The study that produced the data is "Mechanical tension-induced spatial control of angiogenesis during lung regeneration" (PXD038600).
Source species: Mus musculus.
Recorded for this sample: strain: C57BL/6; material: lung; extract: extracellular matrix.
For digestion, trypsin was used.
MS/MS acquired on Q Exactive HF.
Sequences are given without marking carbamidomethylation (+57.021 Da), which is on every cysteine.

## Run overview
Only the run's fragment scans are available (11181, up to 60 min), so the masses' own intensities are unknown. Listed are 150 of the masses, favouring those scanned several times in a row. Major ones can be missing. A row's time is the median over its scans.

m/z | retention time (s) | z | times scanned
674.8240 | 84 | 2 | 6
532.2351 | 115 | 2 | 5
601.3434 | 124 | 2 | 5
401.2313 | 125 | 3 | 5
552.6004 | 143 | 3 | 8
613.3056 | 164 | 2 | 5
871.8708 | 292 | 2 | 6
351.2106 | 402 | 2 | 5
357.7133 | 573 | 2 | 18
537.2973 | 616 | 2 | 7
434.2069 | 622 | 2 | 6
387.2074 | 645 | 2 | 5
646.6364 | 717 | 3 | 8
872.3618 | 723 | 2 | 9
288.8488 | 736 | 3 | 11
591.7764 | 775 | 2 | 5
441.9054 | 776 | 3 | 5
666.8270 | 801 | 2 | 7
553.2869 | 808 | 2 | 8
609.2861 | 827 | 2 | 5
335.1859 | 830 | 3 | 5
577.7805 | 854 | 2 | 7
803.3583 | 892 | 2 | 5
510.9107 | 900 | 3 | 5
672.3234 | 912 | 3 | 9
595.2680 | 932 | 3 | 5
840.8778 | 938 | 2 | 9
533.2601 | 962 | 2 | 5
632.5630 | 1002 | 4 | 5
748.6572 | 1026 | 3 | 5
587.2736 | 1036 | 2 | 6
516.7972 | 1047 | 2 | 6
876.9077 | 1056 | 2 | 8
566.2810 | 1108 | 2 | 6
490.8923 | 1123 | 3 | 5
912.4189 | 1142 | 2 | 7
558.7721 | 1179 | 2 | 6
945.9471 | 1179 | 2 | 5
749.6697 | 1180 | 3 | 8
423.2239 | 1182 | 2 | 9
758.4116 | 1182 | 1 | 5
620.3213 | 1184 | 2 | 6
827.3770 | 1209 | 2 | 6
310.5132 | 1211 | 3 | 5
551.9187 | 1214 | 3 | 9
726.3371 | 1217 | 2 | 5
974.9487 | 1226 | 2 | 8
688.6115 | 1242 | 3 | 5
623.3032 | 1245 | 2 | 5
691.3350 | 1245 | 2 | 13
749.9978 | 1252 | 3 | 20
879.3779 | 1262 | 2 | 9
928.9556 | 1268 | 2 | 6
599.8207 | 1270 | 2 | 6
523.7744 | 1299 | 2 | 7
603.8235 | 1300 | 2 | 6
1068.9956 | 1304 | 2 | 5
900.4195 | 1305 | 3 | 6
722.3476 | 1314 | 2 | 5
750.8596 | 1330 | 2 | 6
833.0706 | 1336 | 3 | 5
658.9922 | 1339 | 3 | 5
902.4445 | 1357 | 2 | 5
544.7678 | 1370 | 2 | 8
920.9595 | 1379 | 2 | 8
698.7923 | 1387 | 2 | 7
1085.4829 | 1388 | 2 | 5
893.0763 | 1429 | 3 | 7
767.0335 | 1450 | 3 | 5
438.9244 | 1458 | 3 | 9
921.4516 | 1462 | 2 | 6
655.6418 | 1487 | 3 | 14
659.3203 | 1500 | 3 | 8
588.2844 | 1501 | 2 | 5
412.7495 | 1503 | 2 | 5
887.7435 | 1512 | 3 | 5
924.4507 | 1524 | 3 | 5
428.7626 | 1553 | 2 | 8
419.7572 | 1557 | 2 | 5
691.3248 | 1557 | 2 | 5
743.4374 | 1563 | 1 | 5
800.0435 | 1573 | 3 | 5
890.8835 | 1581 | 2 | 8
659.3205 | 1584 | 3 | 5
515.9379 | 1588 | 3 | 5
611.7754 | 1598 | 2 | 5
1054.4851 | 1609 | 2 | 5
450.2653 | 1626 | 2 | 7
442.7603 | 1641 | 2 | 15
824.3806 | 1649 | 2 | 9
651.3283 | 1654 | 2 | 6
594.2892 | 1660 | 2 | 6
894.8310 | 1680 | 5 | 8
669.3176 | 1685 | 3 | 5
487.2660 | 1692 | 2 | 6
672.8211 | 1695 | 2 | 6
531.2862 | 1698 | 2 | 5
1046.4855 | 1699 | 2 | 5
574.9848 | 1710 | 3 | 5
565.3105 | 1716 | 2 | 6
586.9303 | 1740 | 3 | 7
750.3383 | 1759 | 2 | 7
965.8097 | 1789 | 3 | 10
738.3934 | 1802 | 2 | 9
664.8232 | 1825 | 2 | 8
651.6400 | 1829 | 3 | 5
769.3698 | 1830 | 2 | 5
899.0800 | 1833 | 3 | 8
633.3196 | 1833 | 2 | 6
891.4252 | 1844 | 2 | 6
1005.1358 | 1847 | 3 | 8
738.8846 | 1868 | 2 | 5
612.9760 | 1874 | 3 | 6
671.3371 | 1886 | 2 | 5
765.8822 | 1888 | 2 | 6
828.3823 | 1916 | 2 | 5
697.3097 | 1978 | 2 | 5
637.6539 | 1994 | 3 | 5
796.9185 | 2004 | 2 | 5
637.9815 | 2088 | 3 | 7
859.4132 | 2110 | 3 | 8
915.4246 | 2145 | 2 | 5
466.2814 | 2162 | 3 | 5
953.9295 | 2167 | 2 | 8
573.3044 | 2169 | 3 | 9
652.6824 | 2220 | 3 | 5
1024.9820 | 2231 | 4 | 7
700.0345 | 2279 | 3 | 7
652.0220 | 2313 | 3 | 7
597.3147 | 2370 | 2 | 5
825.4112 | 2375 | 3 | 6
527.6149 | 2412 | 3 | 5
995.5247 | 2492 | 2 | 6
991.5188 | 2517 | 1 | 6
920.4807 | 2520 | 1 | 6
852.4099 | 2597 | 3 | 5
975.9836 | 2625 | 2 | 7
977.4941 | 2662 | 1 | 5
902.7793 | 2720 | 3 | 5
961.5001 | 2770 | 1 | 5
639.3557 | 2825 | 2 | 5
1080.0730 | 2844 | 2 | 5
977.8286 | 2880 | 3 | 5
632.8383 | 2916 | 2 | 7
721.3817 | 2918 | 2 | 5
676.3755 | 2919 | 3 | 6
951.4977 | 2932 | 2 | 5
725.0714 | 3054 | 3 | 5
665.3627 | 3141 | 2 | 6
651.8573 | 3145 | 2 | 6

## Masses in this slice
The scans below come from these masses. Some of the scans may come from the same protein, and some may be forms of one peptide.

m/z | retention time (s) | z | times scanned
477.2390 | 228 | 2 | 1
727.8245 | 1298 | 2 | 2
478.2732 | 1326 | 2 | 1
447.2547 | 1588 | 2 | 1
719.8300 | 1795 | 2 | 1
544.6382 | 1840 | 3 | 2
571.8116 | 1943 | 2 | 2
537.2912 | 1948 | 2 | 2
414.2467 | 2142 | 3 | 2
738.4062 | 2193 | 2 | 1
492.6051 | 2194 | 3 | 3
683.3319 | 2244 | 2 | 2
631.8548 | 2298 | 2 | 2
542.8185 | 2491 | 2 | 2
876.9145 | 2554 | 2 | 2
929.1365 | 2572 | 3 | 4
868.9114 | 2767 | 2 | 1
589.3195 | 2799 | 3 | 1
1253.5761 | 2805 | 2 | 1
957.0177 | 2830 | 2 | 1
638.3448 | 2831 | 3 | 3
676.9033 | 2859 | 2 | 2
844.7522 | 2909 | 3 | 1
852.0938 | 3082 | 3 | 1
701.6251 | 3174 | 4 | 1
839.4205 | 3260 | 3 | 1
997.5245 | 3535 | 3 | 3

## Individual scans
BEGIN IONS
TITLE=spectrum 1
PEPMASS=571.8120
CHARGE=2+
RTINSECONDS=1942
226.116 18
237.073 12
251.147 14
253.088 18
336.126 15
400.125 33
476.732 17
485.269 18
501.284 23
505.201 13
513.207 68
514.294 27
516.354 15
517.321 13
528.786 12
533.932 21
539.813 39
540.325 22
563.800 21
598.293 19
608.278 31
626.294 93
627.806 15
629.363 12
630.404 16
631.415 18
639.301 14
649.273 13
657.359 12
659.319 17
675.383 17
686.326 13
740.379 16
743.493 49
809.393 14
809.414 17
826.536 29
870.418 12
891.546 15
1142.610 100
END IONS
Peak assignments: parent 1142.610; b5 626.294; b4 513.207; y7 743.493; parent-CH4SO++ 539.813; b3 400.125; b5-H2O 608.278; y8-CH4SO 826.536; y9++ 514.294; a5 598.293; b2 253.088; y6 630.404; b3-CH4SO 336.126; y5 517.321
Ranking:
1. DHM[Oxidation]ILISIGK (confidence 0.99)
Protein: Laminin subunit alpha-3 (Lama3, Q61789)

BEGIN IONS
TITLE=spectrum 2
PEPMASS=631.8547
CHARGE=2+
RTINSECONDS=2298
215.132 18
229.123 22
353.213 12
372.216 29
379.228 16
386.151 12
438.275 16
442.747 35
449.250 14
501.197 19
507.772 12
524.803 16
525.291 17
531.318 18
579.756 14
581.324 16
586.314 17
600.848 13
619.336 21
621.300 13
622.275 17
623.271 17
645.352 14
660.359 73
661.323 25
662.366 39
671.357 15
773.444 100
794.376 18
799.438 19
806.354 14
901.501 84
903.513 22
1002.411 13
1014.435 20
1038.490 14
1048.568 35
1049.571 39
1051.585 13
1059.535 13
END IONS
Peak assignments: y6 773.444; y7 901.501; y5 660.359; y8 13C 1049.571; y7-NH3++ 442.747; y8 1048.568; y4 531.318; b5-NH3 586.314; y9++ 581.324
Ranking:
1. TLFQLEDLRK (confidence 0.99)
Protein: Unconventional myosin-Ib (Myo1b, P46735)

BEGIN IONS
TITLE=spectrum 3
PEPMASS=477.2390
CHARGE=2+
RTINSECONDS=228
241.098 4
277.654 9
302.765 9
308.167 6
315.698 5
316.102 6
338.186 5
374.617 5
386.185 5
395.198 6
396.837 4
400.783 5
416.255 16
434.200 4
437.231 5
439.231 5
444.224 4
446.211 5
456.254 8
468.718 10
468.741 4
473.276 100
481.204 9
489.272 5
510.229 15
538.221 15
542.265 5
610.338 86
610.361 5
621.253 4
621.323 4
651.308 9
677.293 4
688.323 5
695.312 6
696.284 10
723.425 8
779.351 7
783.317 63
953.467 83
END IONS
Peak assignments: y4 473.276; y5 610.338; parent 953.467; y3 416.255; a5 510.229; b5 538.221; parent-NH3++ 468.718; b4 481.204; b6 651.308; y4-NH3 456.254; y6 723.425; b7 779.351; LHG internal 308.167
Ranking:
1. DDLHGIQR (confidence 0.99)
Protein: Laminin subunit alpha-3 (Lama3, Q61789)

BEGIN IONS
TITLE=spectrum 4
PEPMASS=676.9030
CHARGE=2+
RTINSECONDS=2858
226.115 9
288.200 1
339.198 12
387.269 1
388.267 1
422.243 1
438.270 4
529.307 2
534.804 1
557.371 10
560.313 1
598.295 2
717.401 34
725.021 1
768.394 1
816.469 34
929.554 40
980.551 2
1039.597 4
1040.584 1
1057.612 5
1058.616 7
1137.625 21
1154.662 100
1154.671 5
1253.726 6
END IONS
Peak assignments: y8 929.554; y7 816.469; y6 717.401; y10-NH3 1137.625; PQL internal 339.198; y5 557.371; PQ internal 226.115; y11 1253.726; y10 1154.671; y9 1057.612; VPQL internal 438.270; PQLVC internal 598.295; y9++ 529.307; y3 387.269; y2 288.200; y9-NH3 1040.584
Ranking:
1. VVPQLVCGLVLR (confidence 0.99)
Protein: Pulmonary surfactant-associated protein B (Sftpb, P50405)

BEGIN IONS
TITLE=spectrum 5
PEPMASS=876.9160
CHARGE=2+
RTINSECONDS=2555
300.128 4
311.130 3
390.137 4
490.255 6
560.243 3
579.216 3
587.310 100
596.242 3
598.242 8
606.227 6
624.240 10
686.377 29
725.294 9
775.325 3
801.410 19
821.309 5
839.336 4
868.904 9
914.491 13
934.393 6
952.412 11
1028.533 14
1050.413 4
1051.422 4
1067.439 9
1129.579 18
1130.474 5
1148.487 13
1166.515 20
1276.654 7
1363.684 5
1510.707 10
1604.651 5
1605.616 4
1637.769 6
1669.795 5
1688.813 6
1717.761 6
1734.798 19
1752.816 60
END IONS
Peak assignments: y5 587.310; parent 1752.816; y6 686.377; b11 1166.515; y7 801.410; y10 1129.579; y9 1028.533; b11-H2O 1148.487; y8 914.491; b9 952.412; y13 1510.707; b6 624.240; b10 1067.439; b7 725.294; y11 1276.654; b6-H2O 606.227; y4 490.255; b9-H2O 934.393; y12 1363.684; b8-H2O 821.309; b10-NH3 13C 1051.422; b4 390.137; b10-NH3 1050.413; b8 839.336; b6-CH4SO 560.243
Ranking:
1. GGQM[Oxidation]SFTNLDVPSLDR (confidence 0.99)
Protein: Laminin subunit alpha-3 (Lama3, Q61789)

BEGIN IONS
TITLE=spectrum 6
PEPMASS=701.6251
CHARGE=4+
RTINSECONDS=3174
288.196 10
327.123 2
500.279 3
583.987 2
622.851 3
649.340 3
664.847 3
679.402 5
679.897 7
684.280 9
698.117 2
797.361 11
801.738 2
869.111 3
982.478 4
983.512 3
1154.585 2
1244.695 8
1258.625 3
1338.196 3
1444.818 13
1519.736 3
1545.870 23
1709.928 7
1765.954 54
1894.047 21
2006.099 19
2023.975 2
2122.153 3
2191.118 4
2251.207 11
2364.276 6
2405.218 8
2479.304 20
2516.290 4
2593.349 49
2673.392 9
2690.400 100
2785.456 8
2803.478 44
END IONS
Peak assignments: y23 2690.400; y15 1765.954; y22 2593.349; parent 2803.478; y13 1545.870; y16 1894.047; y21 2479.304; y12 1444.818; y19 2251.207; b7 797.361; PNDLED internal 684.280; y23-NH3 2673.392; y10 1244.695; y20 2364.276; y11++ 679.402; b22 2516.290; y10++ 622.851; y18 2122.153; y4 500.279; b11 1258.625
Ranking:
1. LPNDLEDLKGYTSLSLFLQRPDLR (confidence 0.99)
Protein: Laminin subunit alpha-3 (Lama3, Q61789)

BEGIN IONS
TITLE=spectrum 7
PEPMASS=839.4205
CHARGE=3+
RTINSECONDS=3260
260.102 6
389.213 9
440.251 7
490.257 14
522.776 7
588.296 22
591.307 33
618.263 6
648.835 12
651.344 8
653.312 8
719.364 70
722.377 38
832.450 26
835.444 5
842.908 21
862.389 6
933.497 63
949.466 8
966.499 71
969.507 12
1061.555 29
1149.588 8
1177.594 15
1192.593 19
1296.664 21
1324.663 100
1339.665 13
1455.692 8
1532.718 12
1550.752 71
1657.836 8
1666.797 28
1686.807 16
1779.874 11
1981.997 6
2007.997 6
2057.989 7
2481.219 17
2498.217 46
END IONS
Peak assignments: b12 1324.663; b9 966.499; y13 1550.752; y6 719.364; y8 933.497; b7 722.377; y5 591.307; y9 1061.555; b15-H2O 1666.797; y7 832.450; a12 1296.664; y10 1192.593; b11 1177.594; y4 490.257; y11 1339.665; b16-H2O 1779.874; y3 389.213; b6 651.344; b13 1455.692; b9-NH3 949.466; b4 440.251; PNFMQ internal 618.263
Ranking:
1. IPTQPNAPFPNFMQTIQTTVDR (confidence 0.98)
Protein: Laminin subunit alpha-3 (Lama3, Q61789)

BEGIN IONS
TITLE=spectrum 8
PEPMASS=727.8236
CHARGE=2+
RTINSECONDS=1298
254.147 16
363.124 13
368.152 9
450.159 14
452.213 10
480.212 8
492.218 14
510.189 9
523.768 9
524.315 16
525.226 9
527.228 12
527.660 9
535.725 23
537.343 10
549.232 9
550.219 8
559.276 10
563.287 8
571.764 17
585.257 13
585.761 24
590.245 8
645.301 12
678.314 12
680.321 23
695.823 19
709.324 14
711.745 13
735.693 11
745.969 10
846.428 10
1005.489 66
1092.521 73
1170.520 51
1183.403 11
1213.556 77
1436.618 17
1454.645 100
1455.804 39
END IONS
Peak assignments: parent 1454.645; y10 1092.521; y9 1005.489; y6 680.321; parent-CH4SO++ 695.823; b4 450.159; b3 363.124; y12-H2O++ 645.301; y4 452.213; y5-H2O 549.232; y5-NH3 550.219
Ranking:
1. M[Oxidation]SQSPEVLDM[Oxidation]ASK (confidence 0.90)
Protein: Laminin subunit alpha-3 (Lama3, Q61789)

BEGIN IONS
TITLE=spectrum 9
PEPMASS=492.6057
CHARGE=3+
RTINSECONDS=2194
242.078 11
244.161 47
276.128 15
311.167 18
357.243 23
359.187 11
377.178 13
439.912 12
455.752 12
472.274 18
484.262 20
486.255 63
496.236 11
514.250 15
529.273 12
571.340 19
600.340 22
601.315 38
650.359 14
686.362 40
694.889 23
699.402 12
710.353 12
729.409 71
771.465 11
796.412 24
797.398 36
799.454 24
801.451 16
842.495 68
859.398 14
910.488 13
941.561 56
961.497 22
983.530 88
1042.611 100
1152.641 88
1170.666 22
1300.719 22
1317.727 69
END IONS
Peak assignments: y9 1042.611; y6 729.409; y11 1317.727; y7 842.495; IKED internal 486.255; y8 941.561; y2 244.161; y5 601.315; y12++ 694.889; y10 1170.666; y4 472.274; y11-H2O++ 650.359; FQT internal 377.178
Ranking:
1. SAFQTVIKEDLPK (confidence 0.99)
Protein: Laminin subunit alpha-3 (Lama3, Q61789)

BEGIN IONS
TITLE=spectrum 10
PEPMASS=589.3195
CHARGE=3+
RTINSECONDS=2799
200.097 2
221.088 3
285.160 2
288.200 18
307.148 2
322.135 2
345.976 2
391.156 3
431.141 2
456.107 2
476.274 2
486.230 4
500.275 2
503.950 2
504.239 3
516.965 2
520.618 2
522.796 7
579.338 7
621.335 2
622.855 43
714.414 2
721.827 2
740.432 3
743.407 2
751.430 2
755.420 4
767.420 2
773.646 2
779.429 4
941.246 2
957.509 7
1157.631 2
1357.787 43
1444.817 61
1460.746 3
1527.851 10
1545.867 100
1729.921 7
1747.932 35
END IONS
Against scan 6, the neutral mass is about 1037.53 Da lighter. The peaks in common include scan 6's y4, y10++, y12 and y13. Moved by the same mass: scan 6's b11 to 221.088 (b2 here).
Peak assignments: y13 1545.867; y12 1444.817; y11 1357.787; y10++ 622.855; y2 288.200; y13-H2O 1527.851; y8++ 522.796; y9++ 579.338; b5-H2O 504.239; b2 221.088; b4-H2O 391.156; b13-H2O 1460.746; y6-NH3 767.420; y4 500.275; b3 322.135
Ranking:
1. GYTSLSLFLQRPDLR (confidence 0.99)
Protein: Laminin subunit alpha-3 (Lama3, Q61789)

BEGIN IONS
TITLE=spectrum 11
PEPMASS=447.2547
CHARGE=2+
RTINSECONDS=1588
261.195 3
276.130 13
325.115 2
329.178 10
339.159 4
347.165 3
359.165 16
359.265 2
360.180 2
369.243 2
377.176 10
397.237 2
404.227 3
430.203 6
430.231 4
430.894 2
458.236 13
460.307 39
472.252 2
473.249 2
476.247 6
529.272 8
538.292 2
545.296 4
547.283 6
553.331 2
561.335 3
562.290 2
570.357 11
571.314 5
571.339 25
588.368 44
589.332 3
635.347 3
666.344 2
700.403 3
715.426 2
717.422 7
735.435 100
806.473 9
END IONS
Against scan 9, the neutral mass is about 582.30 Da lighter. Moved by the same mass: that scan's y8 to 359.265 (y3 here), y9 to 460.307 (y4 here), y10 to 588.368 (y5 here), y11 to 735.435 (y6 here).
Peak assignments: y6 735.435; y5 588.368; y4 460.307; y5-NH3 571.339; y5-H2O 570.357; QTV internal 329.178; y7 806.473; y6-H2O 717.422; FQTV internal 476.247; y3 359.265
Ranking:
1. SAFQTVIK (confidence 0.99)
Protein: Laminin subunit alpha-3 (Lama3, Q61789)

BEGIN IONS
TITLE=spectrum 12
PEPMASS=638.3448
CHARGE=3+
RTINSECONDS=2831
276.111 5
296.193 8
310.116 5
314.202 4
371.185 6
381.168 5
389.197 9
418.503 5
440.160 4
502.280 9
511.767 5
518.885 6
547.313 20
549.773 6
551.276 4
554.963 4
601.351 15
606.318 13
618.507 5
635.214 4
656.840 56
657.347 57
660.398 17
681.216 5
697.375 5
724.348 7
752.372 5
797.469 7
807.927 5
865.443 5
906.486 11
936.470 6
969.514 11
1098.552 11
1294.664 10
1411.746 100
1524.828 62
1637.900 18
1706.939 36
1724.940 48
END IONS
Peak assignments: y13 1411.746; y14 1524.828; y12++ 13C 657.347; y12++ 656.840; y16 1724.940; y16-H2O 1706.939; y5 547.313; b16 1637.900; y6 660.398; b6 601.351; y11++ 606.318; y17++ 906.486; y10 1098.552; y9 969.514; y12-H2O 1294.664; b5 502.280; b4 389.197; y7 797.469; y10++ 549.773; b4-H2O 371.185; y13-H2O++ 697.375; b3 276.111
Ranking:
1. TSSLLVTLEDGHIALSTR (confidence 0.99)
Protein: Laminin subunit alpha-3 (Lama3, Q61789)

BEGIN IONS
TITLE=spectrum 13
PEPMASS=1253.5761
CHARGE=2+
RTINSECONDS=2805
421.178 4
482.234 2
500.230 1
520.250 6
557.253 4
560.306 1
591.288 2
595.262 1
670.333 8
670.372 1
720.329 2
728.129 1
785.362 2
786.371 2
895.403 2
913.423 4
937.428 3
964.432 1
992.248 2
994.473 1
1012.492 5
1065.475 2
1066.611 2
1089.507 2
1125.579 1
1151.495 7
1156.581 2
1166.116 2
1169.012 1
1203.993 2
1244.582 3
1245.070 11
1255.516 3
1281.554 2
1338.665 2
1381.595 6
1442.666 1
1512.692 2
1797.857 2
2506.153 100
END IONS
Peak assignments: parent 2506.153; parent-NH3++ 1245.070; b6 670.333; y10 1151.495; y4 520.250; y12 1381.595; b9 1012.492; y3 421.178; b5 557.253; b8 913.423; parent-H2O++ 1244.582; b7 785.362; y5 591.288; y6 720.329; b8-H2O 895.403; b13 1442.666; b9-H2O 994.473; b10 1125.579
Ranking:
1. EAEVQIDQVLTESESQEAVMDR (confidence 0.99)
Protein: Laminin subunit alpha-3 (Lama3, Q61789)

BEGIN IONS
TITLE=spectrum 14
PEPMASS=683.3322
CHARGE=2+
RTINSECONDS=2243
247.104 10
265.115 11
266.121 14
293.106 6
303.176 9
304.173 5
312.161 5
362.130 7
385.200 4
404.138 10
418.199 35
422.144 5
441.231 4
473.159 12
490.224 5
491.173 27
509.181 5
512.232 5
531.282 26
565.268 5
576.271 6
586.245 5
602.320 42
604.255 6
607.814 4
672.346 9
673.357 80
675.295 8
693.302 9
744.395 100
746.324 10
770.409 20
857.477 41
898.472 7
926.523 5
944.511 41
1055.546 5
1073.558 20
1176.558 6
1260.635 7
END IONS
Peak assignments: y8 744.395; y7 673.357; y6 602.320; y9 857.477; y10 944.511; y4 418.199; b4-H2O 491.173; y5 531.282; y11 1073.558; a2 265.115; b3-H2O 404.138; b7-H2O 746.324; y3 303.176; b6 693.302; b6-H2O 675.295; b5-H2O 604.255; b2 293.106; b4 509.181; y11-H2O 1055.546
Ranking:
1. EYESLAAALN[Deamidated]GAR (confidence 0.99)
Protein: Laminin subunit alpha-3 (Lama3, Q61789)

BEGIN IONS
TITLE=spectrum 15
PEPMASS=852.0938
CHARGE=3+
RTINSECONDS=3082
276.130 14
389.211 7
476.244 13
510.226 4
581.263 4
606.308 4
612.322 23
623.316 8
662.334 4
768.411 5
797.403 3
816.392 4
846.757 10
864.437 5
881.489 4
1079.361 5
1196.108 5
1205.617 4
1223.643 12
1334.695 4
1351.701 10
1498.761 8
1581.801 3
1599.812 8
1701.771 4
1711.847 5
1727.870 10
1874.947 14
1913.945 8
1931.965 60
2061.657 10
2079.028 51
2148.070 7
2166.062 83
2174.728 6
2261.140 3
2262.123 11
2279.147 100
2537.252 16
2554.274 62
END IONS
Peak assignments: y19 2166.062; parent 2554.274; y17 1931.965; y18 2079.028; y11++ 612.322; y16 1874.947; b2 276.130; b4 476.244; y11 1223.643; y15 1727.870; y12 1351.701; b5 623.316; y14 1599.812; y13 1498.761; y17-H2O 1913.945; y19-H2O 2148.070; b3 389.211; y15++ 864.437; y6 768.411; y7 881.489; y11-H2O 1205.617; b6-H2O 662.334; y14-H2O 1581.801
Ranking:
1. FQLSFGFQTFQPSGTLLNHQTR (confidence 0.99)
Protein: Laminin subunit alpha-3 (Lama3, Q61789)

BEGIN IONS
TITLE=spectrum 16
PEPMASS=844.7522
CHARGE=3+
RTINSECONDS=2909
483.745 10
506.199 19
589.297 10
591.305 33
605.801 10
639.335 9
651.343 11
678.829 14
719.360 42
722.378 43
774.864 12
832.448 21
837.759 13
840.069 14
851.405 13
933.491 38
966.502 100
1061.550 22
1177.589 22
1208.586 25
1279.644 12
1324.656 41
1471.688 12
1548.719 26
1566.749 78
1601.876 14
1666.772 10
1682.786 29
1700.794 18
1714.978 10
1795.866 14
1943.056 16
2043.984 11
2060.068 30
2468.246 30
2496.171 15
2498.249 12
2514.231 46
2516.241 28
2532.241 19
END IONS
Relative to scan 7, the neutral mass is about 16.00 Da heavier. Shared peaks include scan 7's b9, b11, b12, y5, y6, y7, y8 and y9. Moved by the same mass: that scan's b13 to 1471.688, y10 to 1208.586, y13 to 1566.749.
Peak assignments: b9 966.502; y13 1566.749; b7 722.378; y6 719.360; b12 1324.656; y8 933.491; y5 591.305; b15-H2O 1682.786; y13-H2O 1548.719; y10 1208.586; b11 1177.589; y9 1061.550; y7 832.448; parent 2532.241; PNFM[Oxidation] internal 506.199; b15 1700.794; b16-H2O 1795.866; y13-H2O++ 774.864; b13 1471.688; b6 651.343
Ranking:
1. IPTQPNAPFPNFM[Oxidation]QTIQTTVDR (confidence 0.90)
Protein: Laminin subunit alpha-3 (Lama3, Q61789)

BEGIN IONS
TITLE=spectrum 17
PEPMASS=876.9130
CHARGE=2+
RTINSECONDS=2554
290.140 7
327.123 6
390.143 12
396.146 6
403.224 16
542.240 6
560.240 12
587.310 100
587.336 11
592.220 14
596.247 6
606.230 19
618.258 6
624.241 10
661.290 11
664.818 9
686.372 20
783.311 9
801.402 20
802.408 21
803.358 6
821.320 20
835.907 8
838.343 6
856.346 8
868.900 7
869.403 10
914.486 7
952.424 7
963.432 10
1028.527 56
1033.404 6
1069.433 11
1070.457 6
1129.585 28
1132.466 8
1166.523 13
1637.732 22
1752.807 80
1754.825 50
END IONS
The same precursor as scan 5 and at about the same time. The peaks in common include scan 5's b9, b11, y5, y6, y7, y8, y9 and y10.
Peak assignments: y5 587.310; parent 1752.807; y9 1028.527; y10 1129.585; y6 686.372; b8-H2O 821.320; y7 801.402; b6-H2O 606.230; y3 403.224; b11 1166.523; b4 390.143; b6-CH4SO 560.240; b7-CH4SO 661.290; b6 624.241; y8 914.486; b9 952.424; y2 290.140; a6 596.247
Ranking:
1. GGQM[Oxidation]SFTNLDVPSLDR (confidence 0.99)
Protein: Laminin subunit alpha-3 (Lama3, Q61789)

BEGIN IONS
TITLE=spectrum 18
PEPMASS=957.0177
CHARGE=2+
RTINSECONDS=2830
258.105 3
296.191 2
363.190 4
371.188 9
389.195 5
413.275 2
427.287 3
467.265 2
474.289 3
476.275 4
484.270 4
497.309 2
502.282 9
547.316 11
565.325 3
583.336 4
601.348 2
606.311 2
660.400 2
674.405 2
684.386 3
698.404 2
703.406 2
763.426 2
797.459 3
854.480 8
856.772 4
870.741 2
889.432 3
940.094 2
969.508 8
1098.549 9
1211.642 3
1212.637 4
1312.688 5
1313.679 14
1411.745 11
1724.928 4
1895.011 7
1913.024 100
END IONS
Same neutral mass as scan 12, in a different charge state and at about the same time. The peaks in common include scan 12's y5, y6, y7, y9, y10, y11++, y13 and y16.
Peak assignments: parent 1913.024; y13 1411.745; y5 547.316; b4-H2O 371.188; b5 502.282; y10 1098.549; y8 854.480; y9 969.508; y12 1312.688; b4 389.195; b5-H2O 484.270; b6-H2O 583.336; y3 363.190; y16 1724.928; y4 476.275; y11 13C 1212.637; b7-H2O 684.386; b3-H2O 258.105; y7 797.459; y11 1211.642; LLVT internal 427.287; a5 474.289; y11++ 606.311; b6 601.348; y6 660.400; SLLV internal 413.275
Ranking:
1. TSSLLVTLEDGHIALSTR (confidence 0.99)
Protein: Laminin subunit alpha-3 (Lama3, Q61789)

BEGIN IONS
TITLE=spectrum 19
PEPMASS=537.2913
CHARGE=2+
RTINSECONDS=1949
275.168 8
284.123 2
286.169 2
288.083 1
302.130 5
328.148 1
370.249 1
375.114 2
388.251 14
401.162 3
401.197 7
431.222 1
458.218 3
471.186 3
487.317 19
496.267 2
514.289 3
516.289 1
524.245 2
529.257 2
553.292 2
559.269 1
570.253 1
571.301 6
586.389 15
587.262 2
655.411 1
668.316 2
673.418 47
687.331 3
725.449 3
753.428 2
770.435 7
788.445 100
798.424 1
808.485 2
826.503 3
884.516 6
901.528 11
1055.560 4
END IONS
Peak assignments: y8 788.445; y7 673.418; y5 487.317; y6 586.389; y4 388.251; y9 901.528; y3 275.168; y8-H2O 770.435; DSVV internal 401.197; DSV internal 302.130; b4 401.162; b6 587.262; DSV-H2O internal 284.123; b7-H2O 668.316; a6 559.269; y7-H2O 655.411
Ranking:
1. GDIDSVVIGAK (confidence 0.99)
Protein: Laminin subunit alpha-3 (Lama3, Q61789)

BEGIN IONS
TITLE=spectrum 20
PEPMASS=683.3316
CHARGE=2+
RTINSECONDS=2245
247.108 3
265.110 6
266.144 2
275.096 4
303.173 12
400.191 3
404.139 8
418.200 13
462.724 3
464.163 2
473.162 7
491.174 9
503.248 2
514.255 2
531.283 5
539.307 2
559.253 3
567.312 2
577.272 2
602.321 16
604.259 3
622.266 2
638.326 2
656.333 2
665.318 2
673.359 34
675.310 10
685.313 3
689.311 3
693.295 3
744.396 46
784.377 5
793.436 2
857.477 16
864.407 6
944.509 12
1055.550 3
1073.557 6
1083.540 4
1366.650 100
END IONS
The same precursor as scan 14 and at about the same time. The peaks in common include scan 14's y4, y5, y6, y7, y8, y9, y10 and y11.
Peak assignments: y8 744.396; y7 673.359; y6 602.321; y9 857.477; y4 418.200; y10 944.509; y3 303.173; b4-H2O 491.174; b3-H2O 404.139; y11 1073.557; y5 531.283; b6 693.295; y4-H2O 400.191; y11-H2O 1055.550; b5-H2O 604.259; y7-NH3 656.333; y5-NH3 514.255; b5 622.266
Ranking:
1. EYESLAAALN[Deamidated]GAR (confidence 0.99)
Protein: Laminin subunit alpha-3 (Lama3, Q61789)

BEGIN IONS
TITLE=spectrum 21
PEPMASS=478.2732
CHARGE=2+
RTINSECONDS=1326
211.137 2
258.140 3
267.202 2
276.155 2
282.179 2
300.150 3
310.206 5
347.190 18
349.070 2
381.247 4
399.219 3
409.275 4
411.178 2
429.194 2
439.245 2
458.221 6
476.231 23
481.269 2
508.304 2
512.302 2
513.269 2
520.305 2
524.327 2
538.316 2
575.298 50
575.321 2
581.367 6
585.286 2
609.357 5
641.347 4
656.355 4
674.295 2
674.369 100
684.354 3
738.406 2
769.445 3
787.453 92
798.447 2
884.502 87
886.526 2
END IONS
Peak assignments: y6 674.369; y7 787.453; y8 884.502; y5 575.298; y4 476.231; y3 347.190; y4-H2O 458.221; b6 609.357; b4 381.247; PLVV internal 409.275; y6-H2O 656.355; VVEA internal 399.219; y7-H2O 769.445; y2-H2O 258.140; PLVVE internal 538.316; y2 276.155; b3 282.179; VEAE internal 429.194
Ranking:
1. APLVVEAEK (confidence 0.99)
Protein: Laminin subunit alpha-3 (Lama3, Q61789)

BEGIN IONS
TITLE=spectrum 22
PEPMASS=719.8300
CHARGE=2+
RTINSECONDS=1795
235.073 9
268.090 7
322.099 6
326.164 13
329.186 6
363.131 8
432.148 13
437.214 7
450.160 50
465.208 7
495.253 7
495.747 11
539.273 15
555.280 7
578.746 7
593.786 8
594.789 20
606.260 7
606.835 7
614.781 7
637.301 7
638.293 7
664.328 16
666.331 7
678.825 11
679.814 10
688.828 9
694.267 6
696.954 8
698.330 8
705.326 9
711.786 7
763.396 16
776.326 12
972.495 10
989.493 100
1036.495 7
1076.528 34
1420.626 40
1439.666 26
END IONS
Compared with scan 8, this peptide measures about 15.99 Da lighter. Recurring here: that scan's b3 and b4. Moved by the same mass: scan 8's y6 to 664.328, y9 to 989.493, y10 to 1076.528.
Peak assignments: y9 989.493; b4 450.160; y10 1076.528; y6 664.328; y7 763.396; b4-H2O 432.148; b2 235.073; b3 363.131; y11-H2O++ 593.786; y9++ 495.253; y12-H2O++ 637.301
Ranking:
1. M[Oxidation]SQSPEVLDMASK (confidence 0.90)
Protein: Laminin subunit alpha-3 (Lama3, Q61789)

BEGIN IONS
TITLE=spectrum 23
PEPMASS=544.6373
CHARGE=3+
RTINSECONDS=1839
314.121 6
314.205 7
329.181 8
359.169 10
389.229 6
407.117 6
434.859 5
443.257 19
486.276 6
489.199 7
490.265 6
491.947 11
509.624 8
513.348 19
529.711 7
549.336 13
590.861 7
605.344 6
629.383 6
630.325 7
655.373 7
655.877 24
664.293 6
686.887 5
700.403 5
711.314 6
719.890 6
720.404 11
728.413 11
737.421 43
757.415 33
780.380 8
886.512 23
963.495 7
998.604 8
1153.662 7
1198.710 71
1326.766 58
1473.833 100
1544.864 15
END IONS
Relative to scan 9, the neutral mass is about 156.09 Da heavier. Moved by the same mass: that scan's y5 to 757.415 (y6 here), y9 to 1198.710 (y10 here), y10 to 1326.766 (y11 here), y11 to 1473.833 (y12 here).
Peak assignments: y12 1473.833; y10 1198.710; y11 1326.766; y12++ 737.421; y6 757.415; y7++ 443.257; y4 513.348; y13 1544.864; y9++ 549.336; y12-H2O++ 728.413; y12+++ 491.947; QTV internal 329.181; y11-NH3++ 655.373; TVI internal 314.205
Ranking:
1. SAFQTVIKEDLPKR (confidence 0.99)
Protein: Laminin subunit alpha-3 (Lama3, Q61789)

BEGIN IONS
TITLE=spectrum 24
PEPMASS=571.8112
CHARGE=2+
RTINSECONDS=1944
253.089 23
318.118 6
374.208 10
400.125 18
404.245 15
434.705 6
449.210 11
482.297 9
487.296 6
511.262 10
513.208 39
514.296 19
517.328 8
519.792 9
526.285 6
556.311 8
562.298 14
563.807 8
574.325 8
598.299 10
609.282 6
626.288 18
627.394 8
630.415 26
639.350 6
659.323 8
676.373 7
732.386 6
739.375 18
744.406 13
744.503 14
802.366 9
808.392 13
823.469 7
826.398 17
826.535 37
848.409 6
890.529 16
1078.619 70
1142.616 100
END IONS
The same precursor as scan 1 and at about the same time. Recurring here: scan 1's b2, b3, b4, b5, y5, y6 and y9++.
Peak assignments: parent 1142.616; b4 513.208; y8-CH4SO 826.535; y6 630.415; b2 253.089; y9++ 514.296; b6 739.375; b3 400.125; b5 626.288; b7 826.398; y8 890.529; y4 404.245; b7-H2O 808.392; b4-CH4SO 449.210; HM[Oxidation]IL internal 511.262; M[Oxidation]IL internal 374.208; a5 598.299; y9-CH4SO++ 482.297; y5 517.328
Ranking:
1. DHM[Oxidation]ILISIGK (confidence 0.99)
Protein: Laminin subunit alpha-3 (Lama3, Q61789)

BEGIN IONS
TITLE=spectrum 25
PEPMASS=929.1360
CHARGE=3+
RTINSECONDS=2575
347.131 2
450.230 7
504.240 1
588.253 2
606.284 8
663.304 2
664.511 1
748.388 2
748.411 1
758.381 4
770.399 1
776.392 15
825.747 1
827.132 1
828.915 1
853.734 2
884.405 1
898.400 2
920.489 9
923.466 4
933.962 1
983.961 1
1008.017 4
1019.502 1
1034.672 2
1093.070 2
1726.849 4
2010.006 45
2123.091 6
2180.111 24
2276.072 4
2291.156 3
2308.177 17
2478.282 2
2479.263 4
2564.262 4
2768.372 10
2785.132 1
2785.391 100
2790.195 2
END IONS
Peak assignments: -
Ranking: no peptide assigned

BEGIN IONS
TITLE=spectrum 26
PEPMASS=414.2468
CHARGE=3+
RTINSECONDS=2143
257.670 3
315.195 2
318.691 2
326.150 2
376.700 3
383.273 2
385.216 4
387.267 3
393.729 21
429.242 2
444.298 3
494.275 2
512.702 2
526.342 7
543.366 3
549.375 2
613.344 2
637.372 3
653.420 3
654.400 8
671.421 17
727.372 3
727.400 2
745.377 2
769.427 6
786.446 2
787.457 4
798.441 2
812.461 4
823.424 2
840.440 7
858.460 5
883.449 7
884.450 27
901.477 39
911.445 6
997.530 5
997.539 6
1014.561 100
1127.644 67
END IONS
Peak assignments: y8 1014.561; y9 1127.644; y7 901.477; y7-NH3 884.450; y6++ 393.729; y5 671.421; y5-NH3 654.400; y4-NH3 526.342; y8-NH3 997.539; y6-NH3 769.427; y6-NH3++ 385.216; y4 543.366; y3 444.298; y6 786.446
Ranking:
1. LLIDDQVLRR (confidence 0.99)
Protein: Laminin subunit alpha-3 (Lama3, Q61789)

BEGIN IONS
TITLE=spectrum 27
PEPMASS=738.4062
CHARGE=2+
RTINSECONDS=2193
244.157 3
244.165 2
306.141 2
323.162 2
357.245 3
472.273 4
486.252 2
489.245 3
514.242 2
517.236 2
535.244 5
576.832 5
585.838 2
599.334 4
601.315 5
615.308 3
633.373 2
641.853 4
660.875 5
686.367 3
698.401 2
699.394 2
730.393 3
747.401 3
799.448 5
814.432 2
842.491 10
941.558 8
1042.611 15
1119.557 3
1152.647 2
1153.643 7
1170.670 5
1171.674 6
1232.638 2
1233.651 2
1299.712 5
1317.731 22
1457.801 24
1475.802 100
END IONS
Same neutral mass as scan 9, at another charge and at about the same time. The peaks in common include scan 9's y2, y4, y5, y7, y8, y9, y10 and y11.
Peak assignments: parent 1475.802; y11 1317.731; y9 1042.611; y7 842.491; y8 941.558; y10-NH3 1153.643; y10 13C 1171.674; y10-H2O++ 576.832; y10 1170.670; b5 535.244; y11-H2O 1299.712; y5 601.315; y4 472.273; y3 357.245; b7 747.401; y12-NH3++ 686.367; b10 1119.557; b3 306.141; y10++ 585.838; y2 244.165; y10-H2O 1152.647; b11 13C 1233.651; b11 1232.638; b5-H2O 517.236; IKED internal 486.252
Ranking:
1. SAFQTVIKEDLPK (confidence 0.99)
Protein: Laminin subunit alpha-3 (Lama3, Q61789)

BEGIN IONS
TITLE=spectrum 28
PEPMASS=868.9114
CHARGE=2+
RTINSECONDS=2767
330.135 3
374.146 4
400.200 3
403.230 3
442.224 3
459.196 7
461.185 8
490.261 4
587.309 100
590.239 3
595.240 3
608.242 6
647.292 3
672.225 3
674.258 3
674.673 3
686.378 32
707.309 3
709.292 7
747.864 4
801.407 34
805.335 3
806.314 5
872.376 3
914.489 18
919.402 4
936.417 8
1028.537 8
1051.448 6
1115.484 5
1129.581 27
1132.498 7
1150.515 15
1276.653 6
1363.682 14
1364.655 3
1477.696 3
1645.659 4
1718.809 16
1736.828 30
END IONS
Against scan 17, this peptide measures about 16.00 Da lighter. Shared peaks include that scan's y3, y5, y6, y7, y8, y9 and y10. Moved by the same mass: that scan's b4 to 374.146, b6 to 608.242, b9 to 936.417, b11 to 1150.515.
Peak assignments: y5 587.309; y7 801.407; y6 686.378; parent 1736.828; y10 1129.581; y8 914.489; b11 1150.515; y12 1363.682; b9 936.417; b5 461.185; y9 1028.537; b11-H2O 1132.498; b7 709.292; y11 1276.653; b6 608.242; b10 1051.448; b8-NH3 806.314; y4 490.261; b4 374.146; y13++ 747.864; b9-NH3 919.402; y3 403.230; y13-NH3 1477.696; b6-H2O 590.239; b8-H2O 805.335
Ranking:
1. GGQMSFTNLDVPSLDR (confidence 0.99)
Protein: Laminin subunit alpha-3 (Lama3, Q61789)

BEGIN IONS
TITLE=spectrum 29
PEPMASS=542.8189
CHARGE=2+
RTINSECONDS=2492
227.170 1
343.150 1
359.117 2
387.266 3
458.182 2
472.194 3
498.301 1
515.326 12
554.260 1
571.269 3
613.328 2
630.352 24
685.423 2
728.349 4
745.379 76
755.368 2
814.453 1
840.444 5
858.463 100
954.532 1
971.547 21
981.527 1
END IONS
Compared with scan 26, the neutral mass is about 156.10 Da lighter. Moved by the same mass: that scan's y4 to 387.266 (y3 here), y5 to 515.326 (y4 here), y6 to 630.352 (y5 here), y7 to 745.379 (y6 here), y8 to 858.463 (y7 here).
Peak assignments: y7 858.463; y6 745.379; y5 630.352; y8 971.547; y4 515.326; y7-H2O 840.444; y6-NH3 728.349; y3 387.266; DDQ internal 359.117; DDQV internal 458.182; y5-NH3 613.328; y4-NH3 498.301; b2 227.170
Ranking:
1. LLIDDQVLR (confidence 0.99)
Protein: Laminin subunit alpha-3 (Lama3, Q61789)

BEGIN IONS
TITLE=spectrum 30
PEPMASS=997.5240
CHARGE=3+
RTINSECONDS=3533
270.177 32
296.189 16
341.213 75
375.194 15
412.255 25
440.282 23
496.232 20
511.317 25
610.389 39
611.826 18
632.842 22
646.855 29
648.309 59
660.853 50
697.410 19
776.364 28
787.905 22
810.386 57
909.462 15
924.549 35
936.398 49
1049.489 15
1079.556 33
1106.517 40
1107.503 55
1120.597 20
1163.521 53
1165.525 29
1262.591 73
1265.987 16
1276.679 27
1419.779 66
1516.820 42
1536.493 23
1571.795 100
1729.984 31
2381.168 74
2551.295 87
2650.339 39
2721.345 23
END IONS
Peak assignments: y14 1571.795; y23 2551.295; b4 341.213; y21 2381.168; y11 1262.591; b14 1419.779; y5 648.309; y10 1163.521; b13++ 660.853; y7 936.398; b15 1516.820; y9 1106.517; b7 610.389; y24 2650.339; b10 924.549; b3 270.177; y6 776.364; b6 511.317; b5 440.282; y25 2721.345; VCHV internal 496.232; b8 697.410; y3 375.194; y8 1049.489
Ranking:
1. GVLAVAVSQVCHVVPLVVGGICQCLAER (confidence 0.99)
Protein: Pulmonary surfactant-associated protein B (Sftpb, P50405)

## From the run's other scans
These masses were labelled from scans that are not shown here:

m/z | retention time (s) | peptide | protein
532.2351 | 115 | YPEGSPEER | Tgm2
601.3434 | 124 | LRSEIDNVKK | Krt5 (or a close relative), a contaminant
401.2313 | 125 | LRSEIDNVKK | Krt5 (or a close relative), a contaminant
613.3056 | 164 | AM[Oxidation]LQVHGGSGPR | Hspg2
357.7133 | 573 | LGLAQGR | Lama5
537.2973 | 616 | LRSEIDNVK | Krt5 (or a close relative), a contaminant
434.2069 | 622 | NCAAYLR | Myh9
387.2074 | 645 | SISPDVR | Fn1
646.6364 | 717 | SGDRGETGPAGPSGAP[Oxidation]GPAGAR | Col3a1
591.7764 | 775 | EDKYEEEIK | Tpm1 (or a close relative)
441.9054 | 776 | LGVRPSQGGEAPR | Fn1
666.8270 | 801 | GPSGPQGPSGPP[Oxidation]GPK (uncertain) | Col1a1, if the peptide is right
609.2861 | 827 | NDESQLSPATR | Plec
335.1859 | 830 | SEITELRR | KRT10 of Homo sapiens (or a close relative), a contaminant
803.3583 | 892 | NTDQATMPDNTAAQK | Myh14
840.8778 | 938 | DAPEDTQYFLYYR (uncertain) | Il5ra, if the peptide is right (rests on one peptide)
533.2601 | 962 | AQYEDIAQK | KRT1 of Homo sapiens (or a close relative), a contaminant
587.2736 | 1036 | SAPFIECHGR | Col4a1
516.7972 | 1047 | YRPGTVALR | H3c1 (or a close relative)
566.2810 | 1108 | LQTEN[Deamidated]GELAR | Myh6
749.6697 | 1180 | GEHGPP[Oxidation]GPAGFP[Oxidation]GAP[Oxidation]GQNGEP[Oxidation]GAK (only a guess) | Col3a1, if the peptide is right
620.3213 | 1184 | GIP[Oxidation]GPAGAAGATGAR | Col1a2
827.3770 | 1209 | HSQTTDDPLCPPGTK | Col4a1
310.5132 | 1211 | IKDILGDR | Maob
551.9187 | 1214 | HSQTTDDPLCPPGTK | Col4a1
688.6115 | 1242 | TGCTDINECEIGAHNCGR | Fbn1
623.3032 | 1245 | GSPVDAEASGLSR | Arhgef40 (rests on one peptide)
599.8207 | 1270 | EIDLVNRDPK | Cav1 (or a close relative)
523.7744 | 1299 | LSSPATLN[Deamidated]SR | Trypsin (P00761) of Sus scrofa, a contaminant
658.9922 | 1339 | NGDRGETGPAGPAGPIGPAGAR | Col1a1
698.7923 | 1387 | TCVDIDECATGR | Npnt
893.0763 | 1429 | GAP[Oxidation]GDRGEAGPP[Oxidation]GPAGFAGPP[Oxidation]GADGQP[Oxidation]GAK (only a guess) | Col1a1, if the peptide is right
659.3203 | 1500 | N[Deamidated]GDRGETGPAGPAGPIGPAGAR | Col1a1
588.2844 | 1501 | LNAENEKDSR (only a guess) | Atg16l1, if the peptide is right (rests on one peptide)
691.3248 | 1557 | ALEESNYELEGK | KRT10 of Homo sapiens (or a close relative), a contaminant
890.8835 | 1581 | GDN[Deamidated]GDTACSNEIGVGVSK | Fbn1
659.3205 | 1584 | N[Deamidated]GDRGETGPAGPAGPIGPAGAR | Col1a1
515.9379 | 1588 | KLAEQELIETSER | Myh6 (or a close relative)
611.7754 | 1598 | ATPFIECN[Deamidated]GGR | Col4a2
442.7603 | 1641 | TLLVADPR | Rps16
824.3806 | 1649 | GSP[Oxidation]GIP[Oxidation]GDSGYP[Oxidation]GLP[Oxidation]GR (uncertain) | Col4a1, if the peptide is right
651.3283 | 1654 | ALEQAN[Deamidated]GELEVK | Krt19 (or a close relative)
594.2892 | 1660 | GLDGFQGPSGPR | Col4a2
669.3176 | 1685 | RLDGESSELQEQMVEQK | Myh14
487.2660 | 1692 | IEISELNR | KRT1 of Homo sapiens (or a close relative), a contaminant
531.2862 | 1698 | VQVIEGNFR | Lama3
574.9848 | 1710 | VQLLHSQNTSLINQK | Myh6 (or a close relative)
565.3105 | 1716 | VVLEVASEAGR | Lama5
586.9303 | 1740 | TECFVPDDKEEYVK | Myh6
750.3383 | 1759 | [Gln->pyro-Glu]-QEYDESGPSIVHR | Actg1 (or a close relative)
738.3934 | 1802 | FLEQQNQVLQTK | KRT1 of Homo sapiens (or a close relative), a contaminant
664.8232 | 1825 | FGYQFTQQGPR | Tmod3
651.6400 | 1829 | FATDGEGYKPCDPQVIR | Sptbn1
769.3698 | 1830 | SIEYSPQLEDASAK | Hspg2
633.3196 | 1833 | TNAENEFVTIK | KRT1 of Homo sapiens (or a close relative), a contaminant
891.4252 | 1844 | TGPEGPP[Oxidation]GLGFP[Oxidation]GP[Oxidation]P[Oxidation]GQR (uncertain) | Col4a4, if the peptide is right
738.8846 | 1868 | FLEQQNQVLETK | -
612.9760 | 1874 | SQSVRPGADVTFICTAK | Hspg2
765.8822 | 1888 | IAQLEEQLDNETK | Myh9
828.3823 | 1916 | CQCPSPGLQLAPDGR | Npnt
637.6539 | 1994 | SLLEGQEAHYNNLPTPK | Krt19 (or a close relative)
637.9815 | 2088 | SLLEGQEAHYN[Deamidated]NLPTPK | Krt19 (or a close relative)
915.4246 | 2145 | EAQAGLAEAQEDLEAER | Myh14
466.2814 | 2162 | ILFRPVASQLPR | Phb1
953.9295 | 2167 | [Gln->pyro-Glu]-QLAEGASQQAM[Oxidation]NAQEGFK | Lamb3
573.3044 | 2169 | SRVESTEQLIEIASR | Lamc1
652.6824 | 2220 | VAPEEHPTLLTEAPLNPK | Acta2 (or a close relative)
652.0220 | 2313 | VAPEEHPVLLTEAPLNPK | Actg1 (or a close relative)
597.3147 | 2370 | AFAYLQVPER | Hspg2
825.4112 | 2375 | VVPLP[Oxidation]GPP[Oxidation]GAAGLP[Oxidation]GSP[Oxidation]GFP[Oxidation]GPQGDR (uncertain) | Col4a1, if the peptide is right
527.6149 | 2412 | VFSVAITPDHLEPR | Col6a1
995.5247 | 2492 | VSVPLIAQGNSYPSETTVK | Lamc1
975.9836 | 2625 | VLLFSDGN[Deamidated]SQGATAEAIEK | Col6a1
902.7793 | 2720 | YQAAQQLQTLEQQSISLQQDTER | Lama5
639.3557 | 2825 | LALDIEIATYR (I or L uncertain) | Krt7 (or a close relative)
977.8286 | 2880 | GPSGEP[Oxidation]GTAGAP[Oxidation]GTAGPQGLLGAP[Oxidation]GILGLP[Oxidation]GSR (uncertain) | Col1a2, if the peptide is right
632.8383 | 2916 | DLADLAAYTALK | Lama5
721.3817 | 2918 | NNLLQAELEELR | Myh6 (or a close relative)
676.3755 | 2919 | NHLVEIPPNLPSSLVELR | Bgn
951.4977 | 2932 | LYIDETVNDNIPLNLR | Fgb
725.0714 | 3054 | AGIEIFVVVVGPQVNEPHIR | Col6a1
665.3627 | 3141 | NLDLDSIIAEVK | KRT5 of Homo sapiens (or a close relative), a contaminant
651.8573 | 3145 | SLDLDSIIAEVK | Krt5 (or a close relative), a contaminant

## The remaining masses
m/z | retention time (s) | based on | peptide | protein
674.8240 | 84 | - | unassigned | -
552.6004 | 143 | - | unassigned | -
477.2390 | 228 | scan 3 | DDLHGIQR | Lama3
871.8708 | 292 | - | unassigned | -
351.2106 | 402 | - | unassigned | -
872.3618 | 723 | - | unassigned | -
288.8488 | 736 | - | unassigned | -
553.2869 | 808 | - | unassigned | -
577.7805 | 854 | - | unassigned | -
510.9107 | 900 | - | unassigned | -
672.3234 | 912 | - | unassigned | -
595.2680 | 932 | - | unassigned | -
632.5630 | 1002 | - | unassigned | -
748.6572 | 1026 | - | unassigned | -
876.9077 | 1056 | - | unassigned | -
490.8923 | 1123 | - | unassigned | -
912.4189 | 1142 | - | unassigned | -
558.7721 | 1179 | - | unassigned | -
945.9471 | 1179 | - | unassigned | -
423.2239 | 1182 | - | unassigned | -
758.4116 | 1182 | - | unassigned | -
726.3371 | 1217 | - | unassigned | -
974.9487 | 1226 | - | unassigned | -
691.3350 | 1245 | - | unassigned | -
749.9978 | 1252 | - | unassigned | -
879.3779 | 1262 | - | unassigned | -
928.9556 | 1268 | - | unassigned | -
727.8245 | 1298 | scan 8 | M[Oxidation]SQSPEVLDM[Oxidation]ASK | Lama3
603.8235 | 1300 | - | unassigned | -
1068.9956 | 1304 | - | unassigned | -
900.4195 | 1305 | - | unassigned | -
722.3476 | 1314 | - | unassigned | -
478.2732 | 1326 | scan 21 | APLVVEAEK | Lama3
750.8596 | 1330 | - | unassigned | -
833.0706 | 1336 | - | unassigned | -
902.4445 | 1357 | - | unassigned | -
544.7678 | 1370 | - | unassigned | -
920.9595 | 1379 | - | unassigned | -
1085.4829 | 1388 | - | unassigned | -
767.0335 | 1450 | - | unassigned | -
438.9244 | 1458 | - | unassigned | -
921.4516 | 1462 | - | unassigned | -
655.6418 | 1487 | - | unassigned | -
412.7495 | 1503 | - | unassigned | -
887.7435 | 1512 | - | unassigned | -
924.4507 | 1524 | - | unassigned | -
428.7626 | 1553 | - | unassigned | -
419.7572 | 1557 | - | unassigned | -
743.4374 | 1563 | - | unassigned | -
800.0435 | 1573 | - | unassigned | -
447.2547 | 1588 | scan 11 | SAFQTVIK | Lama3
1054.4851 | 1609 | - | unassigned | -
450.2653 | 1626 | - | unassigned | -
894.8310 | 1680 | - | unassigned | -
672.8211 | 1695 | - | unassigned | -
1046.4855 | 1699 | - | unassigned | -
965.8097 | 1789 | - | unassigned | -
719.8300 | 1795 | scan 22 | M[Oxidation]SQSPEVLDMASK | Lama3
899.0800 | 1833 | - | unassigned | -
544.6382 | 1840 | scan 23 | SAFQTVIKEDLPKR | Lama3
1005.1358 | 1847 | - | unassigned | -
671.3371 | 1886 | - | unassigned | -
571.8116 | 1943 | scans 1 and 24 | DHM[Oxidation]ILISIGK | Lama3
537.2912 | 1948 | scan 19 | GDIDSVVIGAK | Lama3
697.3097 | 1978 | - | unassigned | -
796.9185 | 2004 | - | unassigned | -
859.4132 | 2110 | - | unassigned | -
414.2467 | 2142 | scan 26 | LLIDDQVLRR | Lama3
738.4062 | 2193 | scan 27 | SAFQTVIKEDLPK | Lama3
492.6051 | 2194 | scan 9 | SAFQTVIKEDLPK | Lama3
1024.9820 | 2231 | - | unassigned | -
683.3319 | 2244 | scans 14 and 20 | EYESLAAALN[Deamidated]GAR | Lama3
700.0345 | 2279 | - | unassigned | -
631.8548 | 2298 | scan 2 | TLFQLEDLRK | Myo1b
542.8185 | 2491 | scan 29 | LLIDDQVLR | Lama3
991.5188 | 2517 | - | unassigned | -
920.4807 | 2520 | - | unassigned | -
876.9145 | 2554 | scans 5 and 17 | GGQM[Oxidation]SFTNLDVPSLDR | Lama3
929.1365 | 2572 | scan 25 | unassigned | -
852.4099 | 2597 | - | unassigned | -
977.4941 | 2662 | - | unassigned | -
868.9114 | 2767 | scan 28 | GGQMSFTNLDVPSLDR | Lama3
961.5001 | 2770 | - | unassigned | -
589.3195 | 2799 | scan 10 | GYTSLSLFLQRPDLR | Lama3
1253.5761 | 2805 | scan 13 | EAEVQIDQVLTESESQEAVMDR | Lama3
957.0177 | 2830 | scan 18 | TSSLLVTLEDGHIALSTR | Lama3
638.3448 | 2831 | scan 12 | TSSLLVTLEDGHIALSTR | Lama3
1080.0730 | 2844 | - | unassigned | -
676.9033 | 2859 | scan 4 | VVPQLVCGLVLR | Sftpb
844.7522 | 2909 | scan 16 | IPTQPNAPFPNFM[Oxidation]QTIQTTVDR | Lama3
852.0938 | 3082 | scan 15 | FQLSFGFQTFQPSGTLLNHQTR | Lama3
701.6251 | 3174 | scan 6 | LPNDLEDLKGYTSLSLFLQRPDLR | Lama3
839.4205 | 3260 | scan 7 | IPTQPNAPFPNFMQTIQTTVDR | Lama3
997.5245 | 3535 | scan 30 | GVLAVAVSQVCHVVPLVVGGICQCLAER | Sftpb

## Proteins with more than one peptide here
- Scans 1, 3, 5, 6, 7, 8, 9, 10, 11, 12, 13, 14, 15, 16, 17, 18, 19, 20, 21, 22, 23, 24, 26, 27, 28 and 29: 18 peptides of Laminin subunit alpha-3 (Lama3, Q61789). These scans cover residues 2104-2116, 2133-2141, 2199-2212, 2267-2285, 2399-2422, 2464-2485, 2607-2628, 2675-2684, 2771-2826, 2858-2867 and 2900-2912 of its 3330 residues.
- Scans 4 and 30: 2 peptides of Pulmonary surfactant-associated protein B (Sftpb, P50405). These scans cover residues 216-243 and 256-267 of its 377 residues.